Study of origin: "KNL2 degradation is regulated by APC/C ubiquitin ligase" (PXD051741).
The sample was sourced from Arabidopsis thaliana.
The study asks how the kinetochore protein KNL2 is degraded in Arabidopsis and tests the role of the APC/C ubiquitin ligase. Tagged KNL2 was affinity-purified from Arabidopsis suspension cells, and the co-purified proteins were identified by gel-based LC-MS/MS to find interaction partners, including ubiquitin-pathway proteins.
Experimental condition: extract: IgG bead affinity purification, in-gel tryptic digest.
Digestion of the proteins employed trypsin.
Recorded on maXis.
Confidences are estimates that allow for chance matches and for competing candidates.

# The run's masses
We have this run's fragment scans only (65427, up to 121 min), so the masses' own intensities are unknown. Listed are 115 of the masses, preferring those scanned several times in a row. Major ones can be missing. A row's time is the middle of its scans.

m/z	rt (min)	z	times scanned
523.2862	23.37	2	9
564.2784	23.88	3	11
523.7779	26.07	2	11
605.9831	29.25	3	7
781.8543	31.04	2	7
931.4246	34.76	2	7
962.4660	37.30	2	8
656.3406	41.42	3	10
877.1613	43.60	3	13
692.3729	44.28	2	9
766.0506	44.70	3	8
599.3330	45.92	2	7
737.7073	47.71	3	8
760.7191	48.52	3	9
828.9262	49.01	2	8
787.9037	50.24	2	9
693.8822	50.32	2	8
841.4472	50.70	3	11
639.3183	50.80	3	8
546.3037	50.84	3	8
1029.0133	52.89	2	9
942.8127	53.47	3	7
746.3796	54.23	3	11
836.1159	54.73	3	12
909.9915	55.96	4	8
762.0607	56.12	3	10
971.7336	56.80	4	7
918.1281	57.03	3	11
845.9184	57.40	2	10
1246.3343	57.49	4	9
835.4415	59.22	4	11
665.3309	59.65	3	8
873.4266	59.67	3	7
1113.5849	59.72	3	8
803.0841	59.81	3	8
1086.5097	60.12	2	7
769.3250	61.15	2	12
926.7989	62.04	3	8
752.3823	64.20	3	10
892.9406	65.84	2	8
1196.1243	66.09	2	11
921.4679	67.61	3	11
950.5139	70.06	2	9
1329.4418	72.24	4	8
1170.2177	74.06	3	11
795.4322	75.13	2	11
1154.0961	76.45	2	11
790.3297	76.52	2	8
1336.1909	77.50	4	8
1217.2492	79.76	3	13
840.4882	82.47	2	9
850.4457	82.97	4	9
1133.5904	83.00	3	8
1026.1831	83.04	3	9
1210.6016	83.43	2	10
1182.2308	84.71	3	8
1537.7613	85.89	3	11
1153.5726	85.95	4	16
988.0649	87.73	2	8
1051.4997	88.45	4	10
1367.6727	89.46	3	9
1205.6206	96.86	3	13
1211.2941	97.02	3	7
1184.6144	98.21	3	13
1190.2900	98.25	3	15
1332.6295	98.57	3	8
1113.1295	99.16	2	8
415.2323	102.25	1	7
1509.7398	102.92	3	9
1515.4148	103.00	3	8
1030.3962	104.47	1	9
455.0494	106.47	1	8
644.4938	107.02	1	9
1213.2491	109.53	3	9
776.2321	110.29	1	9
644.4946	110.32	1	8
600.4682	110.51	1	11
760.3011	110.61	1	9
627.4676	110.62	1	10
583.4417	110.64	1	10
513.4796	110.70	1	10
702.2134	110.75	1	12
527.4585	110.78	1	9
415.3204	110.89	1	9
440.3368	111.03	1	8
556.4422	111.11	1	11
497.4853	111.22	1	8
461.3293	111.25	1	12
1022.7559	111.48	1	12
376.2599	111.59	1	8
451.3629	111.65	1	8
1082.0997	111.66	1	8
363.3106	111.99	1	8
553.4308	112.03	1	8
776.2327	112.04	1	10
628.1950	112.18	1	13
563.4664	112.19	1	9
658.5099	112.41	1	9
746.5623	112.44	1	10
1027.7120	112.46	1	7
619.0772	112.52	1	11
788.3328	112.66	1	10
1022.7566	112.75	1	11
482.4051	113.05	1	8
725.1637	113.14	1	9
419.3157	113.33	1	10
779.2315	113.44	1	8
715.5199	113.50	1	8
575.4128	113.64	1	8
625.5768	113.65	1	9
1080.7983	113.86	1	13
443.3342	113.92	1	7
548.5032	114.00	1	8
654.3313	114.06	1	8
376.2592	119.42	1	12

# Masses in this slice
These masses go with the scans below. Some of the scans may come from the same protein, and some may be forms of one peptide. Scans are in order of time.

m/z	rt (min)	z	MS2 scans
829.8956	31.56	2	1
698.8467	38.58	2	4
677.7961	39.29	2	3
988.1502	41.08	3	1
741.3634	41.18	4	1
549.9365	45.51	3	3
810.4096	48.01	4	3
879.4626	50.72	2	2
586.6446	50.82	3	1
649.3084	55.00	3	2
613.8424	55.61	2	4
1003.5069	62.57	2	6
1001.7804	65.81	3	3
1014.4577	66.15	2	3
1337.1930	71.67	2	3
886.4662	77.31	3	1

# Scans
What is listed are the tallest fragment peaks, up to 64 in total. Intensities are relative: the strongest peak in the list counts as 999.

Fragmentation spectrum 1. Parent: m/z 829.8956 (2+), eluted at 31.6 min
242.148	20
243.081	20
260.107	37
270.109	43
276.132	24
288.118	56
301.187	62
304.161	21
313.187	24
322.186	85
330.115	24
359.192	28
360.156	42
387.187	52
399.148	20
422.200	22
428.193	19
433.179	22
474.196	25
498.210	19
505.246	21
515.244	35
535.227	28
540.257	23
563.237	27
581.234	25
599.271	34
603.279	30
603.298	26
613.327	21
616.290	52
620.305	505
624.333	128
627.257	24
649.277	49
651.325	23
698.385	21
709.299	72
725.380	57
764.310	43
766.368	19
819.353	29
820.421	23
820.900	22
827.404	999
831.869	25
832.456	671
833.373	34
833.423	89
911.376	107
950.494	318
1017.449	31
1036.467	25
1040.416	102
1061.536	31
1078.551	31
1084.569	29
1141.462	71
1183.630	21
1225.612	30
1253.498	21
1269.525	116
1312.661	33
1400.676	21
Assignment: MQSSFQPGATPPEPGK
Confidence: 99%
From: Protein ENHANCER OF LHP1 1 (EOL1, F4JF14)
Ion assignments:
ion	m/z
b2-17	243.081
b2	260.107
y3	301.187
b3-17	330.115
b5-18	563.237
b5	581.234
y6	624.333
b6	709.299
y7	725.380
prec-18^2	820.900
y10	950.494
b10-18	1017.449
y11-17	1061.536
y11	1078.551
y12	1225.612
y13	1312.661
Another precursor seems to contribute: GTEVQTEFDSEEER, 2+, precursor 828.36. Ions: b3 288.118, y2 304.161, b4 387.187, b5 515.244, b6 616.290, y5 649.277, y7 911.376, y8 1040.416, y9 1141.462, y10 1269.525

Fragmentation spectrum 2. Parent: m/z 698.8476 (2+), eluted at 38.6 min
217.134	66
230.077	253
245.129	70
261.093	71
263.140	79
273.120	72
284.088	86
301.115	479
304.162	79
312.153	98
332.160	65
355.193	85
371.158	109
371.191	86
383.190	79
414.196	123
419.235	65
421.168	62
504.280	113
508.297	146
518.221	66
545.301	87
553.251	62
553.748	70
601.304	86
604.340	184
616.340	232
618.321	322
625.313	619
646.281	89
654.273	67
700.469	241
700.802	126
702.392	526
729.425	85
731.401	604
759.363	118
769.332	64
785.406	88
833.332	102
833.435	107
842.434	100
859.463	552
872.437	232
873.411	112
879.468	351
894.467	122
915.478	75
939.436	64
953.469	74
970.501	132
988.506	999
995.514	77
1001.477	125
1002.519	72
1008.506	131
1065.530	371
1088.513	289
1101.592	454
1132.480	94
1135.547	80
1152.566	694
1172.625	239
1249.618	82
Assignment: FPSGEFQTNITR
Confidence: 99%
From: Protein ENHANCER OF LHP1 1 (EOL1, F4JF14)
Ion assignments:
ion	m/z
a2	217.134
b2	245.129
a3	304.162
b3	332.160
internal PSGE	371.158
internal SGEF	421.168
b5	518.221
y5	604.340
y11^2	625.313
internal PSGEFQ	646.281
y7	879.468
y8	1008.506
y9	1065.530
y10-17	1135.547
y10	1152.566
y11	1249.618

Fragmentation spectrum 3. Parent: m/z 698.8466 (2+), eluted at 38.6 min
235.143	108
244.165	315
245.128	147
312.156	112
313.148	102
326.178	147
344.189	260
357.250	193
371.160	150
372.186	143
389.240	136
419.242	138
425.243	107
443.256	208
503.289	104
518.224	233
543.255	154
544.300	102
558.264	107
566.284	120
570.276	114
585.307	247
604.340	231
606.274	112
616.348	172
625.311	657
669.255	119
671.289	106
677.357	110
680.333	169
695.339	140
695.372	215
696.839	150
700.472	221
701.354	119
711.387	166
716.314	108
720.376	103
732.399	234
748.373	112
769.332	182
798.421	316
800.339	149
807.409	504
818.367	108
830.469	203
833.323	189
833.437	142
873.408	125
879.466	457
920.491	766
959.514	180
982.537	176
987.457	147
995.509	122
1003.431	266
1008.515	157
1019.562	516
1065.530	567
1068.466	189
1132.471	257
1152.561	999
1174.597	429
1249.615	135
The same precursor as scan 2 and at about the same time. The peaks in common include scan 2's b5, y5, y7, y8, y9, y10, y11 and y11^2.
Assignment: FPSGEFQTNITR
Confidence: 99%
From: Protein ENHANCER OF LHP1 1 (EOL1, F4JF14)
Ion assignments:
ion	m/z
b2	245.128
y4	503.289
b5	518.224
y5	604.340
y11^2	625.311
y6	732.399
y7	879.466
y8	1008.515
y9	1065.530
y10	1152.561
y11	1249.615

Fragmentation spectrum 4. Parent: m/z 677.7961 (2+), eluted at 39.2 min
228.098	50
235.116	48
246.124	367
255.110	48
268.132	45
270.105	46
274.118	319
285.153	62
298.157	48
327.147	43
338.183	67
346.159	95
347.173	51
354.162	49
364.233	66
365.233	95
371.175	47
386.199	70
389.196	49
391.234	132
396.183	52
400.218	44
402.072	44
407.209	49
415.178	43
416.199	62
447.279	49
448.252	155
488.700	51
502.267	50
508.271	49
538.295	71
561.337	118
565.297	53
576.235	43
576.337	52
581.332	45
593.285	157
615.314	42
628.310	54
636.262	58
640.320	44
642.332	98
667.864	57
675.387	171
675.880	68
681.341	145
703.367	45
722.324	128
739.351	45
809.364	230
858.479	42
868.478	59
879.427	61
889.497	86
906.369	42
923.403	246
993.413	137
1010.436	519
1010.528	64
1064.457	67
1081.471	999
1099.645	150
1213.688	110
Assignment: SWASNSEWTMR
Confidence: 99%
From: Protein ENHANCER OF LHP1 1 (EOL1, F4JF14)
Ion assignments:
ion	m/z
a2	246.124
b2	274.118
b3-18	327.147
y3-18	389.196
y6-18^2	396.183
y3	407.209
y4	593.285
y5	722.324
y6	809.364
y7-17	906.369
y7	923.403
y8-17	993.413
y8	1010.436
y9-17	1064.457
y9	1081.471

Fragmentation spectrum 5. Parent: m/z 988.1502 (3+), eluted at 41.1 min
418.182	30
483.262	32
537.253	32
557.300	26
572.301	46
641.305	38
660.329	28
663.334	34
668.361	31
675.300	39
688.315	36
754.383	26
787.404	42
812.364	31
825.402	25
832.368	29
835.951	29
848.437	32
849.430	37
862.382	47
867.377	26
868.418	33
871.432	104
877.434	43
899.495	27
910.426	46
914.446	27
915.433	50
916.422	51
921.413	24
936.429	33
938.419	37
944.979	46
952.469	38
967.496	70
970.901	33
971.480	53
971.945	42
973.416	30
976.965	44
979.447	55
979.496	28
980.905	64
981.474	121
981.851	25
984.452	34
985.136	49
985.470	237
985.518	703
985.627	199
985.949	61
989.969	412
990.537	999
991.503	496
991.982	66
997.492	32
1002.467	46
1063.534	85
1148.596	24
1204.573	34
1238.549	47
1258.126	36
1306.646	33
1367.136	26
Assignment: HHQDGVTSLALSNDSTLLASGSIDHC[Carbamidomethyl]VK
Confidence: 60%
From: Protein ENHANCER OF LHP1 1 (EOL1, F4JF14), if the peptide is right
Ion assignments:
ion	m/z
y10^2	537.253
b8	862.382
y8	915.433
y9-18	984.452
y19-18^2	985.470
y9	1002.467

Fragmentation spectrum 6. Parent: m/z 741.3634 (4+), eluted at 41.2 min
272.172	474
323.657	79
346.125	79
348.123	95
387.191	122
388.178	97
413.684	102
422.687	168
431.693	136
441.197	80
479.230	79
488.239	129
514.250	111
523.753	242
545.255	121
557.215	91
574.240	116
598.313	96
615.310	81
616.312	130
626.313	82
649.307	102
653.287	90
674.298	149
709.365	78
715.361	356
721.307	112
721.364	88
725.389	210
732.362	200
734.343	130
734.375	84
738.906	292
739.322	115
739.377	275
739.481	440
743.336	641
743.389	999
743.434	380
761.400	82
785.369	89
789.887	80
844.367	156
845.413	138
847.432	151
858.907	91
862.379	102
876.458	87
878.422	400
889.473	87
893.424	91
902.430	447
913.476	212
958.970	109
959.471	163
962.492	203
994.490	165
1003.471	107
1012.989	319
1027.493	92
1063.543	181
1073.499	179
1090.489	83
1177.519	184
Assignment: HHQDGVTSLALSNDSTLLASGSIDHC[Carbamidomethyl]VK
Confidence: 90%
From: Protein ENHANCER OF LHP1 1 (EOL1, F4JF14)
Ion assignments:
ion	m/z
b7^2	388.178
b8-18^2	422.687
b8^2	431.693
b9-18^2	479.230
b9^2	488.239
b10^2	523.753
b5-18	557.215
b6	674.298
b8-18	844.367
y16^2	858.907
b8	862.379
y17-18^2	893.424
y17^2	902.430
y18^2	958.970
y18^2 isotope	959.471
y19^2	994.490
y10	1073.499

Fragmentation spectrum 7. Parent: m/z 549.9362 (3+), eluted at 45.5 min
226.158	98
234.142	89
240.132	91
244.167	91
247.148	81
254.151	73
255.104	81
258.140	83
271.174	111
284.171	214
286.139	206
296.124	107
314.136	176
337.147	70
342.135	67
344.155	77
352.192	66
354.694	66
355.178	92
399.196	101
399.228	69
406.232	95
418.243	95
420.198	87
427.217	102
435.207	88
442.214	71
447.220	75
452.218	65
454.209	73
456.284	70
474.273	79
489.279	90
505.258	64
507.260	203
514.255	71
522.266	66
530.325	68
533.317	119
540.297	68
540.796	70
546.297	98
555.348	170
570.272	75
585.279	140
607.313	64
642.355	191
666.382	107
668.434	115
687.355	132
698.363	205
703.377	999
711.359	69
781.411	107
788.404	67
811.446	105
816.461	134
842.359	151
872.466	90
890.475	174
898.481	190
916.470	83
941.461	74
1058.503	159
Assignment: VGGSAAFC[Carbamidomethyl]SILWDHK
Confidence: 99%
From: Protein ENHANCER OF LHP1 1 (EOL1, F4JF14)
Ion assignments:
ion	m/z
y2	284.171
y3	399.196
y6^2	406.232
y4	585.279
y5	698.363
y6	811.446
y7	898.481
y8	1058.503

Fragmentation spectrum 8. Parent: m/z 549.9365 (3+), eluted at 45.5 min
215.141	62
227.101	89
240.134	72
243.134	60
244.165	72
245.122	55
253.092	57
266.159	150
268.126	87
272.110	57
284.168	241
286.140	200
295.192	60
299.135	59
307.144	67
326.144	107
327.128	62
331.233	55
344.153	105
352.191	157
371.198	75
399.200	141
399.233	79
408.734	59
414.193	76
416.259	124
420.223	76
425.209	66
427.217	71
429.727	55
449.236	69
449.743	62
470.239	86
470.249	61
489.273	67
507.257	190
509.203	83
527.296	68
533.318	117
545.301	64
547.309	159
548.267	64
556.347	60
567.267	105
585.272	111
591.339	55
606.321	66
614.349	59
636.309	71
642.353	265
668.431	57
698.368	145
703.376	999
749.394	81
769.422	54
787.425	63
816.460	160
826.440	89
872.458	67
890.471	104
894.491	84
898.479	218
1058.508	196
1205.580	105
The same precursor as scan 7 and at about the same time. The peaks in common include scan 7's y2, y3, y4, y5, y7 and y8.
Assignment: VGGSAAFC[Carbamidomethyl]SILWDHK
Confidence: 99%
From: Protein ENHANCER OF LHP1 1 (EOL1, F4JF14)
Ion assignments:
ion	m/z
y2-18	266.159
y2	284.168
y3	399.200
b6-18	425.209
y7^2	449.743
y4-18	567.267
y4	585.272
y5	698.368
y7	898.479
y8	1058.508
y9	1205.580

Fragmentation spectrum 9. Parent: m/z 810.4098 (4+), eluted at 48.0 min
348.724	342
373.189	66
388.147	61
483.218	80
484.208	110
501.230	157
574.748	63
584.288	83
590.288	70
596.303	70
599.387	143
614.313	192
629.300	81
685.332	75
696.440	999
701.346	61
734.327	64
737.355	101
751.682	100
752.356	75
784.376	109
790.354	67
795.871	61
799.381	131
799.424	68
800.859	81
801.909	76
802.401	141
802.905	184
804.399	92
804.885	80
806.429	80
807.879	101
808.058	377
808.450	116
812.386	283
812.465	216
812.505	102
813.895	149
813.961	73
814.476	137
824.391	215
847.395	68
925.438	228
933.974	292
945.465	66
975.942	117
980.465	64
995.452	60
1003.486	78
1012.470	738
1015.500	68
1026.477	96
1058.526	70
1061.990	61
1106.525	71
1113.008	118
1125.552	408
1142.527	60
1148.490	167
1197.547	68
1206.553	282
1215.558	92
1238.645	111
Assignment: AEHFVTSSSSDPSISVHDGLSTSTLPPTILR
Confidence: 60%
From: Protein ENHANCER OF LHP1 1 (EOL1, F4JF14), if the peptide is right
Ion assignments:
ion	m/z
y6^2	348.724
b11^2	574.748
b5	584.288
y5	599.387
b6	685.332
y6	696.440
b21-18^2	1061.990
b11	1148.490
b24-18^2	1206.553
b24^2	1215.558

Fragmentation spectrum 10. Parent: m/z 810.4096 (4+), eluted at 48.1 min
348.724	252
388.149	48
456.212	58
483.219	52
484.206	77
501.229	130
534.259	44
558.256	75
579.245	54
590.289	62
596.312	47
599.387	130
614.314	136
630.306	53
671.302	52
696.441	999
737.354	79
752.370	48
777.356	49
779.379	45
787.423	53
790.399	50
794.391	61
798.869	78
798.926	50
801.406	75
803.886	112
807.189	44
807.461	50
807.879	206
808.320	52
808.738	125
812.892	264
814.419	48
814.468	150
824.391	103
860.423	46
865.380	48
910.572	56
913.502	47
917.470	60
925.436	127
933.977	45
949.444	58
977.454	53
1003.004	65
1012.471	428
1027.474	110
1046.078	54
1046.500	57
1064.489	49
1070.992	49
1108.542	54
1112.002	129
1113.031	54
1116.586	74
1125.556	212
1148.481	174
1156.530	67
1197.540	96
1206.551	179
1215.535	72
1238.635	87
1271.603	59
Assignment: AEHFVTSSSSDPSISVHDGLSTSTLPPTILR
Confidence: 60%
From: Protein ENHANCER OF LHP1 1 (EOL1, F4JF14), if the peptide is right
Ion assignments:
ion	m/z
y6^2	348.724
y5	599.387
y6	696.441
y8	910.572
b20^2	1027.474
y20^2	1046.078
b21^2	1070.992
b11	1148.481
b24-18^2	1206.551

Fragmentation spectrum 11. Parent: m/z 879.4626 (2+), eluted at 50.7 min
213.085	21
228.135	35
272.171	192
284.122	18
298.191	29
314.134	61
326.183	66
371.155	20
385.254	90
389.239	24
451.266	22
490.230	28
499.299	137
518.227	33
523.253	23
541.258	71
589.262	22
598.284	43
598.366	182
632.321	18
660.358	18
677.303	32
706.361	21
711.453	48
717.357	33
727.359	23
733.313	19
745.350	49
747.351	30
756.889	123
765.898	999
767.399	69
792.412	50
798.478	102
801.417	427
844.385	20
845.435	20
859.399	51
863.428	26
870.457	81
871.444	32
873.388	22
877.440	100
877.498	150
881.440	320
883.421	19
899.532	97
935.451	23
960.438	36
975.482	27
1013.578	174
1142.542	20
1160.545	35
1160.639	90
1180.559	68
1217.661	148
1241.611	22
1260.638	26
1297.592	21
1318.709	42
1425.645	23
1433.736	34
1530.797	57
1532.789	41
Assignment: GVAPDTGFNTSIVNIPR
Confidence: 99%
From: Protein ENHANCER OF LHP1 1 (EOL1, F4JF14)
Ion assignments:
ion	m/z
internal PD	213.085
b3	228.135
y2	272.171
internal APD	284.122
internal PDT	314.134
internal PDTG	371.155
y3	385.254
y4	499.299
internal PDTGF	518.227
b6-18	523.253
b6	541.258
b7	598.284
y5	598.366
y6	711.453
a8	717.357
b8	745.350
y14-18^2	756.889
y14^2	765.898
y15-18^2	792.412
y7	798.478
y15^2	801.417
b9	859.399
prec-18^2	870.457
y8	899.532
b10	960.438
y9	1013.578
b12-18	1142.542
b12	1160.545
y10	1160.639
y11	1217.661
b13-18	1241.611
y12	1318.709
y13	1433.736
y14	1530.797

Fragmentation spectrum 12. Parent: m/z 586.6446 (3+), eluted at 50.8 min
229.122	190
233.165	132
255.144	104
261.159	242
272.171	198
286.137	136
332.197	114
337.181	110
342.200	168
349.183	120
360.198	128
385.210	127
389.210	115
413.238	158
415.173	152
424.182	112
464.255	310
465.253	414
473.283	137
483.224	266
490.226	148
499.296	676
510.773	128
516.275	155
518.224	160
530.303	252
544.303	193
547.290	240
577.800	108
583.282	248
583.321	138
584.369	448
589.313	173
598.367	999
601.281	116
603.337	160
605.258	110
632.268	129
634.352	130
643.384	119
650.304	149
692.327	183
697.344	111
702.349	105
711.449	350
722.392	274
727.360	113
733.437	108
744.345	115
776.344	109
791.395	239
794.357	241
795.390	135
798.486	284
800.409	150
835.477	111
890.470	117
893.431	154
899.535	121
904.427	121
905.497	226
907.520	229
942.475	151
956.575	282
Same neutral mass as scan 11, in a different charge state and at about the same time. The peaks in common include that scan's y2, y4, y5, y6, y7 and y8.
Assignment: GVAPDTGFNTSIVNIPR
Confidence: 90%
From: Protein ENHANCER OF LHP1 1 (EOL1, F4JF14)
Ion assignments:
ion	m/z
y2-17	255.144
y2	272.171
y4	499.296
internal PDTGF	518.224
y5	598.367
internal PDTGFN	632.268
y6	711.449
y7	798.486
y8	899.535

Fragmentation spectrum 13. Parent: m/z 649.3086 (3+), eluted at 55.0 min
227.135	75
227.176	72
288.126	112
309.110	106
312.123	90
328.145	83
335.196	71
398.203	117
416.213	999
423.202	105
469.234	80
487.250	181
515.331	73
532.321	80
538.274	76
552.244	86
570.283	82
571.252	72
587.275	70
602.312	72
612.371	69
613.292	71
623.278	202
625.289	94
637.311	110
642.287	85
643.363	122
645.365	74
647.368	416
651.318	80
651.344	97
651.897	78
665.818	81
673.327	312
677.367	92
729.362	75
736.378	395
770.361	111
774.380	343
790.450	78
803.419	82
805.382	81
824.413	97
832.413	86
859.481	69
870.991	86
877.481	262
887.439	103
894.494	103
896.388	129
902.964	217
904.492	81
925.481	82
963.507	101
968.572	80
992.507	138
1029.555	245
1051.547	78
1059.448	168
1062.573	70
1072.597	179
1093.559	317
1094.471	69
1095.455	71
Assignment: GDHLEAIC[Carbamidomethyl]YLTWAPN[Deamidated]GK
Confidence: 95%
From: Protein ENHANCER OF LHP1 1 (EOL1, F4JF14)
Ion assignments:
ion	m/z
y4-18	398.203
y4	416.213
b4	423.202
y5	487.250
b5	552.244
b6	623.278
y6	673.327
y7	774.380
b14-18^2	805.382
y15^2	887.439
b8	896.388
b9	1059.448

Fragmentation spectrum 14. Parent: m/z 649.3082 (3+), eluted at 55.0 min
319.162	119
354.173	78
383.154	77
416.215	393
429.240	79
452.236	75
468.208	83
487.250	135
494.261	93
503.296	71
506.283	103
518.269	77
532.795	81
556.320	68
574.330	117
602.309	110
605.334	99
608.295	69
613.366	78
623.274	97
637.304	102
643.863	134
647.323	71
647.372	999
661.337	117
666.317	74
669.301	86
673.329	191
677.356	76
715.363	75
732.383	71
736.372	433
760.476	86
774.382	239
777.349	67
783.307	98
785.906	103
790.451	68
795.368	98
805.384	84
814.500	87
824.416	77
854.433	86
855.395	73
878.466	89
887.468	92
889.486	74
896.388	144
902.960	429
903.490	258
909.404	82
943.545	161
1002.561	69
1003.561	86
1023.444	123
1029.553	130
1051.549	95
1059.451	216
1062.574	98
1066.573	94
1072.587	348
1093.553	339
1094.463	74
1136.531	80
Same precursor as scan 13 and at about the same time. Shared peaks include that scan's b6, b8, b9, y4, y5, y6 and y7.
Assignment: GDHLEAIC[Carbamidomethyl]YLTWAPN[Deamidated]GK
Confidence: 90%
From: Protein ENHANCER OF LHP1 1 (EOL1, F4JF14)
Ion assignments:
ion	m/z
y3	319.162
y4	416.215
y5	487.250
b6	623.274
b11^2	637.304
y6	673.329
b7	736.372
y7	774.382
b14-18^2	805.384
y8	887.468
b8	896.388
b9	1059.451

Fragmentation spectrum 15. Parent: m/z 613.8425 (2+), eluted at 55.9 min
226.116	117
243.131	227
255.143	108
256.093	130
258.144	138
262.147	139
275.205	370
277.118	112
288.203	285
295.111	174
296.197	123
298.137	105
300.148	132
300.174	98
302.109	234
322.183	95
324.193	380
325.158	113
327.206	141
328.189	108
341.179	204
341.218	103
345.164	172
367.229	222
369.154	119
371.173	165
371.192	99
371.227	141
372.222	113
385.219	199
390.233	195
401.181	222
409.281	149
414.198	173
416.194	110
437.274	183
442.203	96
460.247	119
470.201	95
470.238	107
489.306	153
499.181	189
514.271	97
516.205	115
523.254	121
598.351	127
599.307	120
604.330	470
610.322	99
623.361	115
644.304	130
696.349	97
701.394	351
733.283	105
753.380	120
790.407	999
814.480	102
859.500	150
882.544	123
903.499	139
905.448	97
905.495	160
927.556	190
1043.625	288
Assignment: [Gln->pyro-Glu]-QVLLWDVDKK
Confidence: 99%
From: Protein ENHANCER OF LHP1 1 (EOL1, F4JF14)
Ion assignments:
ion	m/z
y2	275.205
a3	296.197
b3	324.193
y3-18	372.222
y3	390.233
internal WDV	401.181
a4	409.281
b4	437.274
y4	489.306
internal WDVD	516.205
y5	604.330
b5	623.361
y6	790.407
y7	903.499

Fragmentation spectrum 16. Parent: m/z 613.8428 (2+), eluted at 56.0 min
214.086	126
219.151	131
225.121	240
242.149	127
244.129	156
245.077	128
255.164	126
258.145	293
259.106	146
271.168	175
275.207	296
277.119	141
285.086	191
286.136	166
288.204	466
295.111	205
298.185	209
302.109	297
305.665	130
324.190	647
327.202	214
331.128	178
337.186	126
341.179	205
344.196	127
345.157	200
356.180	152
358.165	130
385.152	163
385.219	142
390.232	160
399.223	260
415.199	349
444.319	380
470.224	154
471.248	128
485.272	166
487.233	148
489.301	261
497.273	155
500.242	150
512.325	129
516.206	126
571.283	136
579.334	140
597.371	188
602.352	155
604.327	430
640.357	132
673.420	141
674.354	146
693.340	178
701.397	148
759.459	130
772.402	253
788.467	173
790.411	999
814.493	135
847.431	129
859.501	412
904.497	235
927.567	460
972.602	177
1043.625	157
Same precursor as scan 15 and at about the same time. Shared peaks include that scan's b3, y2, y3, y4, y5 and y6.
Assignment: [Gln->pyro-Glu]-QVLLWDVDKK
Confidence: 99%
From: Protein ENHANCER OF LHP1 1 (EOL1, F4JF14)
Ion assignments:
ion	m/z
y2	275.207
b3	324.190
y3	390.232
y4	489.301
internal WDVD	516.206
y5	604.327
y6-18	772.402
y6	790.411

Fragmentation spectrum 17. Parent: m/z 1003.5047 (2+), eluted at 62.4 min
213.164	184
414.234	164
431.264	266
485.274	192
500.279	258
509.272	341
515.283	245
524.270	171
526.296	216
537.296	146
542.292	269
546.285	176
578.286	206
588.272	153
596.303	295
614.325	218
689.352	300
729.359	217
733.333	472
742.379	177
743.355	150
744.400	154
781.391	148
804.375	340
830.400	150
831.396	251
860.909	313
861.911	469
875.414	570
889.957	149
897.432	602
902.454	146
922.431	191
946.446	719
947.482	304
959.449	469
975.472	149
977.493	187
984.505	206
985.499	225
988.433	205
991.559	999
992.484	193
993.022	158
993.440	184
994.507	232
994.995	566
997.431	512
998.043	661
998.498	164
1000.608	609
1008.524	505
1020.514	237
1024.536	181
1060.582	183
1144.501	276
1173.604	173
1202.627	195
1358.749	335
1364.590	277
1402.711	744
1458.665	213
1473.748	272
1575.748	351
Assignment: VLAFN[Deamidated]GSGSLLAAAGDDEGIK
Confidence: 85%
From: Protein ENHANCER OF LHP1 1 (EOL1, F4JF14)
Ion assignments:
ion	m/z
b2	213.164
b4	431.264
b5	546.285
b8-18	729.359
y7	733.333
y8	804.375
y18^2	861.911
y9	875.414
y19^2	897.432
y10	946.446
b10	947.482
prec-18^2	994.507
prec-17^2	994.995
b11	1060.582
b13	1202.627
y17	1575.748

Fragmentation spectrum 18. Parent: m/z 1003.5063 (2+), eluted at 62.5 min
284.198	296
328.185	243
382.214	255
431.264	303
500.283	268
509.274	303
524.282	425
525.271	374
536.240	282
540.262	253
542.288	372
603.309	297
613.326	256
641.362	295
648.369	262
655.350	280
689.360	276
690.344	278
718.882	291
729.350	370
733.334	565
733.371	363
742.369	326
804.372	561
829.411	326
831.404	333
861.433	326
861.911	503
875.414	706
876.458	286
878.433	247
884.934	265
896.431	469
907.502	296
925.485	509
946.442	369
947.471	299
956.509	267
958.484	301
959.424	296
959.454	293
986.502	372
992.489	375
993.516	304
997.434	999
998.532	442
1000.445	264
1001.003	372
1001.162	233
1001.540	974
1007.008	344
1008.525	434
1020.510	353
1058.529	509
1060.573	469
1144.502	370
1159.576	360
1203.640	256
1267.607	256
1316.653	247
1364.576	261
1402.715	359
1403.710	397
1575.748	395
Same precursor as scan 17 and at about the same time. Recurring here: that scan's b10, b11, y7, y8, y9, y10, y17 and y18^2.
Assignment: VLAFN[Deamidated]GSGSLLAAAGDDEGIK
Confidence: 85%
From: Protein ENHANCER OF LHP1 1 (EOL1, F4JF14)
Ion assignments:
ion	m/z
b3	284.198
b4	431.264
b6	603.309
b7	690.344
b8-18	729.350
y7	733.334
y8	804.372
y18^2	861.911
y9	875.414
y10	946.442
b10	947.471
b11	1060.573
y14	1316.653
y15	1403.710
y17	1575.748

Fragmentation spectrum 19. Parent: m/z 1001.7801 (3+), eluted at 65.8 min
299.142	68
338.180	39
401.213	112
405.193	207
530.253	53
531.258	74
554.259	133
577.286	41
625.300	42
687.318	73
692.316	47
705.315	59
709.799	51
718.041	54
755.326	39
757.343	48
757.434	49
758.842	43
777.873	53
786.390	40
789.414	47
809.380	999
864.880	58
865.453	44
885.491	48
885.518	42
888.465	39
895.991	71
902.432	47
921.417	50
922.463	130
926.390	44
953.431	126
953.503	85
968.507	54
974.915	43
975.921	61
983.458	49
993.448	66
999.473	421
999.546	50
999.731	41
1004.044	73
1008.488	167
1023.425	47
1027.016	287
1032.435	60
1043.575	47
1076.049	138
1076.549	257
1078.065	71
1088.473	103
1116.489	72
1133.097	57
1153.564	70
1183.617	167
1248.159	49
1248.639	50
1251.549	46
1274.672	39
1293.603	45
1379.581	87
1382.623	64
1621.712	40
Assignment: TLIDEDVDDAYEELNDGSSLPSASEYR
Confidence: 90%
From: Protein ENHANCER OF LHP1 1 (EOL1, F4JF14)
Ion assignments:
ion	m/z
y2	338.180
y7^2	405.193
y4	554.259
y11^2	577.286
y5	625.300
b6	687.318
b7	786.390
y7	809.380
y8	922.463
y11	1153.564
y12-17	1251.549
b12	1379.581
y13	1382.623
b14	1621.712

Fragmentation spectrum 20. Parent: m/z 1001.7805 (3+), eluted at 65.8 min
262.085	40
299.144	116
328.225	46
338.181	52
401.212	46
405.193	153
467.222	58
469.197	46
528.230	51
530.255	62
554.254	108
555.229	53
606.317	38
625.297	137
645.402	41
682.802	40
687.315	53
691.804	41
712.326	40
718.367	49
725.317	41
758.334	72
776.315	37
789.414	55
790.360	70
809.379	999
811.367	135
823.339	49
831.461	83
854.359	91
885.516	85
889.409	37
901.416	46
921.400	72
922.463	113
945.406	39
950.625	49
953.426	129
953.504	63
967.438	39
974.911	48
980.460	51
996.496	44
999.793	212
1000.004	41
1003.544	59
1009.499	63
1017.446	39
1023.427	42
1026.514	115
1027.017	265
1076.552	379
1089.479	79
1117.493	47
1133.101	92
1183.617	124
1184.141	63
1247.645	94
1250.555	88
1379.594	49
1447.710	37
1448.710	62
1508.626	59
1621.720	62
The same precursor as scan 19 and at about the same time. Recurring here: that scan's b12, b14, y2, y4, y5, y7, y7^2 and y8.
Assignment: TLIDEDVDDAYEELNDGSSLPSASEYR
Confidence: 99%
From: Protein ENHANCER OF LHP1 1 (EOL1, F4JF14)
Ion assignments:
ion	m/z
b3	328.225
y2	338.181
y7^2	405.193
y3	467.222
y4	554.254
y5	625.297
y13-18^2	682.802
b6	687.315
y13^2	691.804
y6	712.326
y7	809.379
b8	901.416
y8	922.463
y9	1009.499
b11	1250.555
b12	1379.594
b13	1508.626
b14	1621.720

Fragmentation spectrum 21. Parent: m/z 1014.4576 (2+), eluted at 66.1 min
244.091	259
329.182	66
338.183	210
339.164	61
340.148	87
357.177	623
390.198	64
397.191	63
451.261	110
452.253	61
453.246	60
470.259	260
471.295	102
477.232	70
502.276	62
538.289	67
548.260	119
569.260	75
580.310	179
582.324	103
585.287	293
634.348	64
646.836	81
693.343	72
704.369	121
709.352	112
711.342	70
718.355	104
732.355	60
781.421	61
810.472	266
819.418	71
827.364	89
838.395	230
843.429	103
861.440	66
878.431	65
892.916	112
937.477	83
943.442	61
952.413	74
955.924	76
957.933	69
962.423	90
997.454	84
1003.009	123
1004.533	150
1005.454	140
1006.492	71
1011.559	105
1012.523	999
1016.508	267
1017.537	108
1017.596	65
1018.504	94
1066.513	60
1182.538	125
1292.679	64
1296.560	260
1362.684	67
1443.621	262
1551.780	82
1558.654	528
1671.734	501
Assignment: NEILDFDDEVEEEIYR
Confidence: 99%
From: Protein ENHANCER OF LHP1 1 (EOL1, F4JF14)
Ion assignments:
ion	m/z
b2	244.091
a3	329.182
y2	338.183
b3-18	339.164
b3-17	340.148
b3	357.177
y3	451.261
b4-18	452.253
b4	470.259
y4	580.310
b5	585.287
y5	709.352
b6	732.355
y13-18^2	827.364
y6	838.395
y14^2	892.916
b8	962.423
prec-18^2	1005.454
y8	1066.513
y10	1296.560
y11	1443.621
y12	1558.654
y13	1671.734

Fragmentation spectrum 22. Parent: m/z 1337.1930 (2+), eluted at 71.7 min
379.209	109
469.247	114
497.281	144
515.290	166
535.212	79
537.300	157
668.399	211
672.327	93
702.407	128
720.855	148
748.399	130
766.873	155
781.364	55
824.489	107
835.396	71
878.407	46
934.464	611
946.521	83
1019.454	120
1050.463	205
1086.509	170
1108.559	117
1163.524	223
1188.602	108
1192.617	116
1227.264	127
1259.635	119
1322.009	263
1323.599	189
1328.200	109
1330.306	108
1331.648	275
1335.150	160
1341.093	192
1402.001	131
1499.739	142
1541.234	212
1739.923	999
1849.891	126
Assignment: YGVWESLVPSSM[Oxidation]LSPTVGVPDIVPK
Confidence: 60%
From: Protein ENHANCER OF LHP1 1 (EOL1, F4JF14), if the peptide is right
Ion assignments:
ion	m/z
y6	668.399
y8	824.489
b7	835.396
b8	934.464
prec-18^2	1328.200
y17	1739.923
b17	1849.891

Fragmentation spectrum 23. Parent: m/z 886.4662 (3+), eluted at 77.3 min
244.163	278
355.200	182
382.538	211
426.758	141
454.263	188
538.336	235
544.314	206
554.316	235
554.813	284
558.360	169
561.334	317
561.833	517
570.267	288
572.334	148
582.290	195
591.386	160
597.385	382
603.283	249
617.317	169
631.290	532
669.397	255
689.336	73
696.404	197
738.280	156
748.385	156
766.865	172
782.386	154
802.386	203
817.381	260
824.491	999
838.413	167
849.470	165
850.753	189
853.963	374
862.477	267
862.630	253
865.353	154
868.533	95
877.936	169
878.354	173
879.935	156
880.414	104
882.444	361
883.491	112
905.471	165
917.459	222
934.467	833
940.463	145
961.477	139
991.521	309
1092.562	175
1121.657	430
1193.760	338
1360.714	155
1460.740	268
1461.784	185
Assignment: YGVWESLVPSSMLSPTVGVPDIVPK
Confidence: 60%
From: Protein ENHANCER OF LHP1 1 (EOL1, F4JF14), if the peptide is right
Ion assignments:
ion	m/z
y2	244.163
internal PTVG	355.200
internal PTVGV	454.263
y5-17	554.316
y11^2	561.334
internal PSSMLS	603.283
b7-18	817.381
y8	824.491
y17-17^2	853.963
y17^2	862.477
b8	934.467
y11	1121.657

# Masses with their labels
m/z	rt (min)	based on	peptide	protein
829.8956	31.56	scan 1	MQSSFQPGATPPEPGK	EOL1
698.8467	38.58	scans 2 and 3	FPSGEFQTNITR	EOL1
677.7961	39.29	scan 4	SWASNSEWTMR	EOL1
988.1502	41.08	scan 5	HHQDGVTSLALSNDSTLLASGSIDHC[Carbamidomethyl]VK (uncertain)	EOL1, if the peptide is right
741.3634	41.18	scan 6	HHQDGVTSLALSNDSTLLASGSIDHC[Carbamidomethyl]VK	EOL1
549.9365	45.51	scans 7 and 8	VGGSAAFC[Carbamidomethyl]SILWDHK	EOL1
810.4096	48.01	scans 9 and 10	AEHFVTSSSSDPSISVHDGLSTSTLPPTILR (uncertain)	EOL1, if the peptide is right
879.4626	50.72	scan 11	GVAPDTGFNTSIVNIPR	EOL1
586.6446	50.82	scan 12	GVAPDTGFNTSIVNIPR	EOL1
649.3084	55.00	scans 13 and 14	GDHLEAIC[Carbamidomethyl]YLTWAPN[Deamidated]GK	EOL1
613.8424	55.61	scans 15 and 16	[Gln->pyro-Glu]-QVLLWDVDKK	EOL1
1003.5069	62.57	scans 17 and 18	VLAFN[Deamidated]GSGSLLAAAGDDEGIK	EOL1
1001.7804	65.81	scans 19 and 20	TLIDEDVDDAYEELNDGSSLPSASEYR	EOL1
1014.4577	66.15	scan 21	NEILDFDDEVEEEIYR	EOL1
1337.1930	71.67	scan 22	YGVWESLVPSSM[Oxidation]LSPTVGVPDIVPK (uncertain)	EOL1, if the peptide is right
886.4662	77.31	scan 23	YGVWESLVPSSMLSPTVGVPDIVPK (uncertain)	EOL1, if the peptide is right

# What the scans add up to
- Scans 1, 2, 3, 4, 6, 7, 8, 11, 12, 13, 14, 15, 16, 17, 18, 19, 20 and 21: 11 peptides of Protein ENHANCER OF LHP1 1 (EOL1, F4JF14). These scans cover residues 14-28, 60-87, 91-102, 109-129, 186-202, 235-251, 261-270, 330-345, 374-400, 429-444 and 521-531 of its 953 residues. Scans 5, 9, 10, 22 and 23 may belong here too.